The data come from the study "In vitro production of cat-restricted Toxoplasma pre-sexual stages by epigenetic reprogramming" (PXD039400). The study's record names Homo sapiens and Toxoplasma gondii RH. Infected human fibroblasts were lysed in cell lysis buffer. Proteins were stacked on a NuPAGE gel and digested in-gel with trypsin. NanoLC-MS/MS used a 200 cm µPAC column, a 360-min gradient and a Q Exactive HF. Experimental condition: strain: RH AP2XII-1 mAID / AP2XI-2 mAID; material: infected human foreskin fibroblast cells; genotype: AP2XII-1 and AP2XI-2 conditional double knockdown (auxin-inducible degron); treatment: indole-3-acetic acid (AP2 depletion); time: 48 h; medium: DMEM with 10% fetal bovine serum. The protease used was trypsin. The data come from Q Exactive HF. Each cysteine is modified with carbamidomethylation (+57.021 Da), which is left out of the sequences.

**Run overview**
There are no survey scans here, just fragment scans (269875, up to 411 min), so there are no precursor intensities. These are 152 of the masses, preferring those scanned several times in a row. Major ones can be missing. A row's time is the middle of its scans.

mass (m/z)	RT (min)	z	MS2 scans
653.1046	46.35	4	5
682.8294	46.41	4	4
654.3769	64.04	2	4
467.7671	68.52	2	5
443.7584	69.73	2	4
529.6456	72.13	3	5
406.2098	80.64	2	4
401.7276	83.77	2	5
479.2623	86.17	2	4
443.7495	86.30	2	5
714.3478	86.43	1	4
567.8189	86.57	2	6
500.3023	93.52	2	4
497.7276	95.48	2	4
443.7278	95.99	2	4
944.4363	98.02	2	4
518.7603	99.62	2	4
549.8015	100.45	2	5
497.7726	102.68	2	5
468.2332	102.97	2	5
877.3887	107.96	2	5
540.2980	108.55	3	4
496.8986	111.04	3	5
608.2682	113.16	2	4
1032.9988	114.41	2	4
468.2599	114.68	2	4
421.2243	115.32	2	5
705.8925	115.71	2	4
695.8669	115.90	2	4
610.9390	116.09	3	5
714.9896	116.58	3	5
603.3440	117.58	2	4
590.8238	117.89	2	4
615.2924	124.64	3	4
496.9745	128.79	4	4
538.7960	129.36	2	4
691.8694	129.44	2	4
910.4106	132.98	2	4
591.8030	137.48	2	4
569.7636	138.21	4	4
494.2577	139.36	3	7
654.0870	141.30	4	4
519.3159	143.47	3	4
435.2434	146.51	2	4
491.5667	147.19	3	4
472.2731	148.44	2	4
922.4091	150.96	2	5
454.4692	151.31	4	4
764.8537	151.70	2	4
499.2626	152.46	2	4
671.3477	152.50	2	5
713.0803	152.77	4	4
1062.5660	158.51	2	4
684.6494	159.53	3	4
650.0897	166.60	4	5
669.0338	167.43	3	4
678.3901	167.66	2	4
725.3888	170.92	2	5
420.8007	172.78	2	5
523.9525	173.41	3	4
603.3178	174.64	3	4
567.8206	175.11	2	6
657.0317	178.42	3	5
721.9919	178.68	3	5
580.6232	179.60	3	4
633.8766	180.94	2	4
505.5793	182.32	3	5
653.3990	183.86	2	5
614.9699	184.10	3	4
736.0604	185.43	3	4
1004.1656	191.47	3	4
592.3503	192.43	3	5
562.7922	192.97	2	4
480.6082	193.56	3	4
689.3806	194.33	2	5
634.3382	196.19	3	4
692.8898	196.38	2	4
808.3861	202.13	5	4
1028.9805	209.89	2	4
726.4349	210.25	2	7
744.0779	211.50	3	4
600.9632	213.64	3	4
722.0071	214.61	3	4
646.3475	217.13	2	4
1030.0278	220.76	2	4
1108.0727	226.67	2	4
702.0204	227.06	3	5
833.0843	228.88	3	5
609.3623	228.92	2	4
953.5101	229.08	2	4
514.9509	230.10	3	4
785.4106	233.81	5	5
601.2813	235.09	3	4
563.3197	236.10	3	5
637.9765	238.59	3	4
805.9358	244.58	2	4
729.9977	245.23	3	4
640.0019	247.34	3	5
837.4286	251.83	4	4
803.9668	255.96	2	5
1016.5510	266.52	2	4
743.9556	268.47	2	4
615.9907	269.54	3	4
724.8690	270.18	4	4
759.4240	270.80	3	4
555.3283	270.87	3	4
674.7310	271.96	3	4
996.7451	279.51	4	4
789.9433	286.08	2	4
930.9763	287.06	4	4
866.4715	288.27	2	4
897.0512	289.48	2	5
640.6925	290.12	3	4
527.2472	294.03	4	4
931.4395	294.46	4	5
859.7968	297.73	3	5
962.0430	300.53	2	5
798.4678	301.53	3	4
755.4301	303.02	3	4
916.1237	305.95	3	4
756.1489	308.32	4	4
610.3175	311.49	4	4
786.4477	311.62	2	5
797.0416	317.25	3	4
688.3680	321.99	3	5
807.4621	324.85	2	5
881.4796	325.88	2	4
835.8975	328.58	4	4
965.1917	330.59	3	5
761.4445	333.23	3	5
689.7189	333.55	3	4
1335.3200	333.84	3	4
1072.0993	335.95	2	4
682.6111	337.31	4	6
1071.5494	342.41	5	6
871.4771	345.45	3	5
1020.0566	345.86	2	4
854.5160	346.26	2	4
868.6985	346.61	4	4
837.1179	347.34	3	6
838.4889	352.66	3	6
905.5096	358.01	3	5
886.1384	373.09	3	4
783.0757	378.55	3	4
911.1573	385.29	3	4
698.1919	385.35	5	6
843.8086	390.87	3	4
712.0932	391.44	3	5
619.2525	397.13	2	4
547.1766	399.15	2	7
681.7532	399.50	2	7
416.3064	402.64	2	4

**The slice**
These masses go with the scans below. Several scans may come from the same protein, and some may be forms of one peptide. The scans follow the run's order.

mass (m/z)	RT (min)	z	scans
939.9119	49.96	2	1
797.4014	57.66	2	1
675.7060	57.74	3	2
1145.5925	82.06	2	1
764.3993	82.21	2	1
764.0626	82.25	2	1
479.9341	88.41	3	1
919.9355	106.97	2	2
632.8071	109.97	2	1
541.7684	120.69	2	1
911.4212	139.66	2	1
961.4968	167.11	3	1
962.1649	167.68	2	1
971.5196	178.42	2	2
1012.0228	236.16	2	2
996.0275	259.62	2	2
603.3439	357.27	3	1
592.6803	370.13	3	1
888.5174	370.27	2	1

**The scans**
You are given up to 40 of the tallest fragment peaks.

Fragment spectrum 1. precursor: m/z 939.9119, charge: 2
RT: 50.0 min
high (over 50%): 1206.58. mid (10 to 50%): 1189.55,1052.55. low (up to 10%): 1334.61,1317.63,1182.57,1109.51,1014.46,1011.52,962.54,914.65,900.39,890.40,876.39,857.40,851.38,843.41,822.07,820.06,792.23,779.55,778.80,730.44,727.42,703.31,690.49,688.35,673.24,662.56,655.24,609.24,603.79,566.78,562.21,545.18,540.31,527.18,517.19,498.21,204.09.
Interpreted peaks: 517.19 a4, 527.18 b4-H2O, 545.18 b4, 603.79 y11²⁺, 609.24 b5-CH4SO, 655.24 b5-H2O, 673.24 b5, 1109.51 y10, 1189.55 y11-NH3, 1206.58 y11, 1317.63 y12-NH3, 1334.61 y12
ID: (ac)-M(ox)MSHQPPTQTYSAGER 0.45; alternatively (ac)-MM(ox)SHQPPTQTYSAGER 0.15
Source protein: Eukaryotic translation intiation factor,putative (BN1205_077200, B6KAY7, Toxoplasma gondii), if the peptide is right

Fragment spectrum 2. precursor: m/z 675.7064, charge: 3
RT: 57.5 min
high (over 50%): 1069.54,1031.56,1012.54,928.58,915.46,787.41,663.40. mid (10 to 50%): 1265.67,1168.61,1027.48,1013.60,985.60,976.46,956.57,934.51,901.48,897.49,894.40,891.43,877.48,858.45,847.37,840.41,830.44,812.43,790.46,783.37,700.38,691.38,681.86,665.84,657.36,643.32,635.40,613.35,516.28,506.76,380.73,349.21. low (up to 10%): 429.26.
Interpreted peaks: 380.73 b8²⁺, 429.26 b9²⁺, 506.76 y11²⁺, 613.35 y6, 635.40 a7, 663.40 b7, 681.86 y15²⁺, 700.38 y7, 787.41 y8, 858.45 y9, 915.46 y10, 956.57 b10, 985.60 a11, 1013.60 b11, 1069.54 y12, 1168.61 y13, 1265.67 y14
ID: LRPPAGAPPVGPGASSGANPVR 0.90
Source protein: Eukaryotic translation intiation factor,putative (BN1205_077200, B6KAY7, Toxoplasma gondii)

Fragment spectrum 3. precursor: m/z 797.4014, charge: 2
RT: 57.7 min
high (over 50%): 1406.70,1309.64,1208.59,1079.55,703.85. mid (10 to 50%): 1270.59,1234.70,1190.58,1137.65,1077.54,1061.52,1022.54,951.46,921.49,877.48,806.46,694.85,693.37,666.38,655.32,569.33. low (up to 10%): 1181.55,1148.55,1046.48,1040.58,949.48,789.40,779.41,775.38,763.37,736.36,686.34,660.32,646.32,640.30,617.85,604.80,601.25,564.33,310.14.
Interpreted peaks: 564.33 y4, 601.25 internal PTEGTD, 604.80 y10²⁺, 646.32 y11-H2O²⁺, 655.32 y11²⁺, 693.37 y5, 694.85 y12-H2O²⁺, 703.85 y12²⁺, 806.46 y6, 921.49 y7, 1022.54 y8, 1079.55 y9, 1190.58 y10-H2O, 1208.59 y10, 1309.64 y11, 1406.70 y12
ID: SVPTEGTDIENFRK isolated at M+1 0.99
Source protein: Eukaryotic translation intiation factor,putative (BN1205_077200, B6KAY7, Toxoplasma gondii)

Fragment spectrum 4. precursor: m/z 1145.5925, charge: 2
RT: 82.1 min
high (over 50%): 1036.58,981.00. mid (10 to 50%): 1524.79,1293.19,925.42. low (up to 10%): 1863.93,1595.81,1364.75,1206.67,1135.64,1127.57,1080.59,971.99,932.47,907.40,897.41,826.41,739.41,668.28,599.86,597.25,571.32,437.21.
Interpreted peaks: 437.21 internal PPGNA, 571.32 y5, 597.25 internal PPGNAC, 739.41 y7, 907.40 b10-H2O, 925.42 b10, 932.47 y19²⁺, 971.99 y20-H2O²⁺, 981.00 y20²⁺, 1036.58 y10, 1135.64 y11, 1206.67 y12, 1364.75 y14, 1524.79 y15, 1595.81 y16, 1863.93 y19
ID: VTGAPPGNACASAVPLSPAPEVAR isolated at M+1 0.90
Source protein: Eukaryotic translation intiation factor,putative (BN1205_077200, B6KAY7, Toxoplasma gondii)

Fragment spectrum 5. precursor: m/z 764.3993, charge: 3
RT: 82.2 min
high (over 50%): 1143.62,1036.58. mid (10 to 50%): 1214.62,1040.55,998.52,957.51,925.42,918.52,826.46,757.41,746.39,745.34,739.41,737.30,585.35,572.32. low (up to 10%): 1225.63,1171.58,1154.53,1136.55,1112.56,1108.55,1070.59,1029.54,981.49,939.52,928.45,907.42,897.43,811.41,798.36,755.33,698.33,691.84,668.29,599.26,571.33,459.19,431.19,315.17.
Interpreted peaks: 739.41 y7, 826.46 y8, 897.43 a10, 907.42 b10-H2O, 925.42 b10, 939.52 y9, 1036.58 y10, 1154.53 b13
ID: VTGAPPGNACASAVPLSPAPEVAR isolated at M+2 0.90
Source protein: Eukaryotic translation intiation factor,putative (BN1205_077200, B6KAY7, Toxoplasma gondii)

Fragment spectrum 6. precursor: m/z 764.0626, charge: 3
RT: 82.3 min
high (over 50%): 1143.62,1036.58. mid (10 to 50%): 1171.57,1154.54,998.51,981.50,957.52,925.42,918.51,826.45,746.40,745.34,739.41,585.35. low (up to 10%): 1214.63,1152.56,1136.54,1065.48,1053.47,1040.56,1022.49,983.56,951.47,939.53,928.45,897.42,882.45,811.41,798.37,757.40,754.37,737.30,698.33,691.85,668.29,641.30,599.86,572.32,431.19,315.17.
Interpreted peaks: 739.41 y7, 754.37 y15-NH3²⁺, 826.45 y8, 925.42 b10, 939.53 y9, 1036.58 y10, 1065.48 b12-H2O, 1154.54 b13
ID: VTGAPPGNACASAVPLSPAPEVAR isolated at M+1 0.90
Source protein: Eukaryotic translation intiation factor,putative (BN1205_077200, B6KAY7, Toxoplasma gondii)

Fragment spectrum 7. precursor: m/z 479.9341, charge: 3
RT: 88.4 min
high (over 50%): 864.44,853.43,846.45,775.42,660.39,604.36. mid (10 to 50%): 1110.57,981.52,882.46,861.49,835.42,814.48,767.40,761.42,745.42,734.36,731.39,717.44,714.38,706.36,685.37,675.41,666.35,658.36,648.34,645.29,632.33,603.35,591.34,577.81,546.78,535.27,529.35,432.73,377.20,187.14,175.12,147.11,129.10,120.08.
Interpreted peaks: 120.08 immonium F, 129.10 y1-H2O, 147.11 y1, 187.14 a2, 377.20 y3, 546.78 y9-H2O²⁺, 591.34 y5, 706.36 y6, 835.42 y7-H2O, 853.43 y7, 981.52 y8, 1110.57 y9
ID: LTIEKFDTITEK 0.99
Source protein: Eukaryotic translation intiation factor,putative (BN1205_077200, B6KAY7, Toxoplasma gondii)

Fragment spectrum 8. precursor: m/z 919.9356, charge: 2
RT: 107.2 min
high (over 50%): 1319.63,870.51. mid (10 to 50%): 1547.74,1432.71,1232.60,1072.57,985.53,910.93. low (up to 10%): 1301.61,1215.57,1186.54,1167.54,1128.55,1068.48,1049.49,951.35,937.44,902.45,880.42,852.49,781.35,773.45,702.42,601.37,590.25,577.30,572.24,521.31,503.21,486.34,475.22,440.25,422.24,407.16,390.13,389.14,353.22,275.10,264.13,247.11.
Interpreted peaks: 264.13 a2, 275.10 b2-NH3, 389.14 b3-H2O, 390.13 b3-NH3, 407.16 b3, 486.34 y4, 503.21 b4-NH3, 590.25 b5-NH3, 601.37 y5, 702.42 y6, 773.45 y7, 852.49 y8-H2O, 870.51 y8, 910.93 precursor-H2O²⁺, 951.35 b8-H2O, 985.53 y9, 1072.57 y10, 1215.57 y11-NH3, 1232.60 y11, 1301.61 y12-H2O, 1319.63 y12, 1432.71 y13, 1547.74 y14
ID: QYDLSCSDPATDIVVR 0.99
Source protein: Integral membrane protein, DUF56 family protein,putative (BN1205_101020, A0A125YV32, Toxoplasma gondii)

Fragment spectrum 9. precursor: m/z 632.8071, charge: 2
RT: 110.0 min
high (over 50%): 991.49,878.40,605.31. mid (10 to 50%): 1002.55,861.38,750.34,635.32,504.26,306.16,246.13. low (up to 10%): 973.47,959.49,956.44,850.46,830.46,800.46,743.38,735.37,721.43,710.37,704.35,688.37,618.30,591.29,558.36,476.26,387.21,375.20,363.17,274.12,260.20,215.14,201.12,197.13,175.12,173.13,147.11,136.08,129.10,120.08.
Interpreted peaks: 175.12 y1, 197.13 internal TL-H2O, 215.14 internal TL, 246.13 a2, 274.12 b2, 306.16 y2, 387.21 b3, 618.30 y5-NH3, 635.32 y5, 750.34 y6, 861.38 y7-NH3, 878.40 y7, 973.47 y8-H2O, 991.49 y8
ID: CIIQDTLDMR 0.99
Source protein: Eukaryotic translation intiation factor,putative (BN1205_077200, B6KAY7, Toxoplasma gondii)

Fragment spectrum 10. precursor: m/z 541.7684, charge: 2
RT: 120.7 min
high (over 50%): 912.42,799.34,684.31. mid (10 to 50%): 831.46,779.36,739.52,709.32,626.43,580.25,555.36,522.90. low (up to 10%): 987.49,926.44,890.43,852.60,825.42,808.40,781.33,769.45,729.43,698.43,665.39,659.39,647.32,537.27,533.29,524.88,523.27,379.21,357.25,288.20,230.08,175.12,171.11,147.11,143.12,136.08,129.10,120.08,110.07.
Interpreted peaks: 120.08 immonium F, 143.12 a2, 171.11 b2, 175.12 y1, 379.21 y3, 580.25 y4-NH3, 684.31 y5, 781.33 y6-H2O, 799.34 y6, 912.42 y7
ID: AVLDSW(diox)FGR 0.90
Source protein: Eukaryotic translation intiation factor,putative (BN1205_077200, B6KAY7, Toxoplasma gondii)

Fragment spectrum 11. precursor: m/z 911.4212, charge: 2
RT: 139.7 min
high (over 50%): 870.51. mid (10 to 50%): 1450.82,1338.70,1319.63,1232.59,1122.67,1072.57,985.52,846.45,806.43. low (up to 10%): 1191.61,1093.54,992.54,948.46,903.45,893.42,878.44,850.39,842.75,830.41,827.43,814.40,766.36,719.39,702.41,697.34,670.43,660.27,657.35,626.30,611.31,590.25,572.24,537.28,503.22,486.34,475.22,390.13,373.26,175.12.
Relative to scan 8, this peptide measures about 17.03 Da lighter. The peaks in common include that scan's y4, y6, y8, y10, y11 and y12. Shifted by that mass: scan 8's b3 to 390.13.
Interpreted peaks: 175.12 y1, 373.26 y3, 390.13 b3, 475.22 a4, 486.34 y4, 503.22 b4, 572.24 b5-H2O, 590.25 b5, 702.41 y6, 870.51 y8, 1072.57 y10, 1232.59 y11, 1319.63 y12
ID: (pyro)-QYDLSCSDPATDIVVR 0.99
Source protein: Integral membrane protein, DUF56 family protein,putative (BN1205_101020, A0A125YV32, Toxoplasma gondii)

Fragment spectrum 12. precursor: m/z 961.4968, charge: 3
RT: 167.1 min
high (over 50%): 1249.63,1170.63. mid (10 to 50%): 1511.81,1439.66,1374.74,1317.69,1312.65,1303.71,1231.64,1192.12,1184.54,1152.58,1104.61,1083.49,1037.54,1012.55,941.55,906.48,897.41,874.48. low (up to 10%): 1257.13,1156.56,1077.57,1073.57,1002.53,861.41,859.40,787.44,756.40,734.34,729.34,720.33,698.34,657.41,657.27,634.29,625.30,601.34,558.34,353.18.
Interpreted peaks: 353.18 b3-H2O, 558.34 y5, 657.41 y6, 756.40 y14²⁺, 906.48 y18²⁺, 941.55 y9, 1012.55 y20²⁺, 1104.61 y10, 1192.12 y23²⁺, 1303.71 y12, 1374.74 y13, 1511.81 y14
ID: EQLETEEVLGGSVHAAQYGNIVVVGQR 0.90
Source protein: Eukaryotic translation intiation factor,putative (BN1205_077200, B6KAY7, Toxoplasma gondii)

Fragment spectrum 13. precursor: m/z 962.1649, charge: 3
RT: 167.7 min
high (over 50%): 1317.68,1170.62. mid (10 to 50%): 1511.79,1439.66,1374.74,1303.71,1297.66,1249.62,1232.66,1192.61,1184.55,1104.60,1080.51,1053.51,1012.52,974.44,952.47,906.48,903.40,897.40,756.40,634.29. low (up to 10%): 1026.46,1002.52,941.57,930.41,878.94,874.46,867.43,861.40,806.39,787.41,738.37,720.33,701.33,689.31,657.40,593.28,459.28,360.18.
Interpreted peaks: 657.40 y6, 756.40 y14²⁺, 906.48 y18²⁺, 941.57 y9, 1053.51 b9-H2O, 1104.60 y10, 1232.66 y11, 1303.71 y12, 1374.74 y13, 1511.79 y14
ID: EQLETEEVLGGSVHAAQYGNIVVVGQR isolated at M+2 0.90
Source protein: Eukaryotic translation intiation factor,putative (BN1205_077200, B6KAY7, Toxoplasma gondii)

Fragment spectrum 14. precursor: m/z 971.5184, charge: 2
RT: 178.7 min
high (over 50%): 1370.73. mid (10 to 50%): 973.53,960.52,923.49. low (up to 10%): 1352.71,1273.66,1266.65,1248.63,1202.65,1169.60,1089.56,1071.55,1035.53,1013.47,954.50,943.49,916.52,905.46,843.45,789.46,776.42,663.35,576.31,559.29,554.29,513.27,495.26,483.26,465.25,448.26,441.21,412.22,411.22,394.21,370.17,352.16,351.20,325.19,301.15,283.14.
Interpreted peaks: 283.14 b4-H2O, 301.15 b4, 351.20 y3, 411.22 internal PALE, 441.21 b6-H2O, 448.26 y4, 513.27 internal PSLSQ, 554.29 b7-H2O, 559.29 y5-NH3, 576.31 y5, 663.35 y6, 943.49 y9-NH3, 960.52 y9, 1071.55 y10-H2O, 1089.56 y10, 1202.65 y11, 1370.73 y13
ID: AASAASLPALEPSLSQPFGK 0.99
Source protein: Eukaryotic translation intiation factor,putative (BN1205_077200, B6KAY7, Toxoplasma gondii)

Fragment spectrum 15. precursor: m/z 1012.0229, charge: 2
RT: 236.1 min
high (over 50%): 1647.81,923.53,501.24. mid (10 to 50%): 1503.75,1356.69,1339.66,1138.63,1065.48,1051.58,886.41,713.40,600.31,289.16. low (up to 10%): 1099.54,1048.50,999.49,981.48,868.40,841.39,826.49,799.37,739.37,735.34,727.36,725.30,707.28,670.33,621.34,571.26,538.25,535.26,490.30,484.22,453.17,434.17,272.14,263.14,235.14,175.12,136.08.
Interpreted peaks: 136.08 immonium Y, 175.12 y1, 235.14 a2, 263.14 b2, 272.14 y2-NH3, 289.16 y2, 434.17 internal W(diox)SQ, 484.22 y4-NH3, 501.24 y4, 600.31 y5, 670.33 y11-NH3²⁺, 713.40 y6, 826.49 y7, 923.53 y8, 1051.58 y9, 1138.63 y10, 1339.66 y11-NH3, 1356.69 y11, 1503.75 y12, 1647.81 y14
ID: VYIGSFW(diox)SQPLLVPDNR 0.90
Source protein: EH domain-containing protein 2 (EHD2, Q9NZN4, Homo sapiens)

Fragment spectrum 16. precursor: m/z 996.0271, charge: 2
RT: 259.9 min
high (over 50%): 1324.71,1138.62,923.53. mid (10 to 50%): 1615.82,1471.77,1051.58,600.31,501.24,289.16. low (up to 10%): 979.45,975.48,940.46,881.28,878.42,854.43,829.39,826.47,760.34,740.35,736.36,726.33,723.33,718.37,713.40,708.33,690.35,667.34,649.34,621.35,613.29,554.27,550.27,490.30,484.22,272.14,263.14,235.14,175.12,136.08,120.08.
Against scan 15, this peptide measures about 31.99 Da lighter. Recurring here: that scan's y2, y4, y5, y6, y7, y8, y9 and y10. Shifted by that mass: scan 15's y11 to 1324.71, y12 to 1471.77, y14 to 1615.82.
Interpreted peaks: 120.08 immonium F, 136.08 immonium Y, 175.12 y1, 235.14 a2, 263.14 b2, 272.14 y2-NH3, 289.16 y2, 484.22 y4-NH3, 501.24 y4, 600.31 y5, 649.34 b6-H2O, 667.34 b6, 713.40 y6, 826.47 y7, 923.53 y8, 940.46 b8, 1051.58 y9, 1138.62 y10, 1324.71 y11, 1471.77 y12, 1615.82 y14
ID: VYIGSFWSQPLLVPDNR 0.99
Source protein: EH domain-containing protein 2 (EHD2, Q9NZN4, Homo sapiens)

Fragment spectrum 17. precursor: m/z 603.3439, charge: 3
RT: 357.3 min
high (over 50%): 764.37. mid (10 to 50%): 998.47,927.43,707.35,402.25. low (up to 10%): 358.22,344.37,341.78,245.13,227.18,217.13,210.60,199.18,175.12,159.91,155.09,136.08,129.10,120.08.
Interpreted peaks: 120.08 immonium F, 136.08 immonium Y, 175.12 y1, 199.18 a2, 217.13 internal PF-CO, 227.18 b2, 245.13 internal PF, 707.35 y6, 764.37 y7, 927.43 y8, 998.47 y9
ID: LILLPFIAYGGSW(diox)LGR 0.35
Source protein: Integral membrane protein, DUF56 family protein,putative (BN1205_101020, A0A125YV32, Toxoplasma gondii), if the peptide is right

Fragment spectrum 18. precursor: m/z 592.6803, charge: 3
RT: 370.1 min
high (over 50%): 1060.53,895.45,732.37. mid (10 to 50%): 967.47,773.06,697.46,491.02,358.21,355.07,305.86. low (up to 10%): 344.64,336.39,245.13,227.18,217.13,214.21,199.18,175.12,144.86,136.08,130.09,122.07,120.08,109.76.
Interpreted peaks: 120.08 immonium F, 136.08 immonium Y, 175.12 y1, 199.18 a2, 217.13 internal PF-CO, 227.18 b2, 245.13 internal PF, 358.21 internal LPF, 697.46 b6, 732.37 y7, 895.45 y8
ID: LILLPFIAYGGSWLGR 0.90
Source protein: Integral membrane protein, DUF56 family protein,putative (BN1205_101020, A0A125YV32, Toxoplasma gondii)

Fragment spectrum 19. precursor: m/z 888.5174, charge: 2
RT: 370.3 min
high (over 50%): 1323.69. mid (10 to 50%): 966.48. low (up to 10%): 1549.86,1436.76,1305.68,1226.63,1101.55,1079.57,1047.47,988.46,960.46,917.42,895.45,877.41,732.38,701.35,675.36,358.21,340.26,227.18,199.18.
Same neutral mass as scan 18, at another charge and at about the same time. The peaks in common include scan 18's b2, y7 and y8.
Interpreted peaks: 199.18 a2, 227.18 b2, 340.26 b3, 358.21 internal LPF, 675.36 y6, 732.38 y7, 895.45 y8, 966.48 y9, 1079.57 y10, 1226.63 y11, 1305.68 y12-H2O, 1323.69 y12, 1436.76 y13, 1549.86 y14
ID: LILLPFIAYGGSWLGR 0.99
Source protein: Integral membrane protein, DUF56 family protein,putative (BN1205_101020, A0A125YV32, Toxoplasma gondii)
Likely also present: AGASGFSADLTSLALSLLATDGAEAEPK, 3+, precursor 888.45. Ions: 701.35 y7, 917.42 y9, 988.46 y10, 1101.55 y11

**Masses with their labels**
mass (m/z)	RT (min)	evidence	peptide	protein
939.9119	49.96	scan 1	(ac)-M(ox)MSHQPPTQTYSAGER (only a guess)	Eukaryotic translation intiation factor,putative (B6KAY7), if the peptide is right
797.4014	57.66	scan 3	SVPTEGTDIENFRK isolated at M+1	Eukaryotic translation intiation factor,putative (B6KAY7)
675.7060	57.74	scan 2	LRPPAGAPPVGPGASSGANPVR	Eukaryotic translation intiation factor,putative (B6KAY7)
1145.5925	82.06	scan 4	VTGAPPGNACASAVPLSPAPEVAR isolated at M+1	Eukaryotic translation intiation factor,putative (B6KAY7)
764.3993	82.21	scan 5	VTGAPPGNACASAVPLSPAPEVAR isolated at M+2	Eukaryotic translation intiation factor,putative (B6KAY7)
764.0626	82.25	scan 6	VTGAPPGNACASAVPLSPAPEVAR isolated at M+1	Eukaryotic translation intiation factor,putative (B6KAY7)
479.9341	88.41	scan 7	LTIEKFDTITEK	Eukaryotic translation intiation factor,putative (B6KAY7)
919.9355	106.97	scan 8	QYDLSCSDPATDIVVR	Integral membrane protein, DUF56 family protein,putative (A0A125YV32)
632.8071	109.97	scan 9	CIIQDTLDMR	Eukaryotic translation intiation factor,putative (B6KAY7)
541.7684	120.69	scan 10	AVLDSW(diox)FGR	Eukaryotic translation intiation factor,putative (B6KAY7)
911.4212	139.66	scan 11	(pyro)-QYDLSCSDPATDIVVR	Integral membrane protein, DUF56 family protein,putative (A0A125YV32)
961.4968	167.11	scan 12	EQLETEEVLGGSVHAAQYGNIVVVGQR	Eukaryotic translation intiation factor,putative (B6KAY7)
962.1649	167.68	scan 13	EQLETEEVLGGSVHAAQYGNIVVVGQR isolated at M+2	Eukaryotic translation intiation factor,putative (B6KAY7)
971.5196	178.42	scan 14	AASAASLPALEPSLSQPFGK	Eukaryotic translation intiation factor,putative (B6KAY7)
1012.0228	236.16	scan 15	VYIGSFW(diox)SQPLLVPDNR	EHD2
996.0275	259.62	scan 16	VYIGSFWSQPLLVPDNR	EHD2
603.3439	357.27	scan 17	LILLPFIAYGGSW(diox)LGR (only a guess)	Integral membrane protein, DUF56 family protein,putative (A0A125YV32), if the peptide is right
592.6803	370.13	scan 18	LILLPFIAYGGSWLGR	Integral membrane protein, DUF56 family protein,putative (A0A125YV32)
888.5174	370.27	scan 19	LILLPFIAYGGSWLGR	Integral membrane protein, DUF56 family protein,putative (A0A125YV32)

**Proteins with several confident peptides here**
- Scans 2, 3, 4, 5, 6, 7, 9, 10, 12, 13 and 14: 8 peptides of Eukaryotic translation intiation factor,putative (BN1205_077200, B6KAY7, Toxoplasma gondii). These scans cover residues 44-67, 384-403, 509-520, 566-579, 693-701, 717-726, 747-773 and 798-819 of its 820 residues. Scan 1 may belong here too.
- Scans 8, 11, 18 and 19: 2 peptides of Integral membrane protein, DUF56 family protein,putative (BN1205_101020, A0A125YV32, Toxoplasma gondii). These scans cover residues 58-73 and 112-127 of its 157 residues. Scan 17 may belong here too.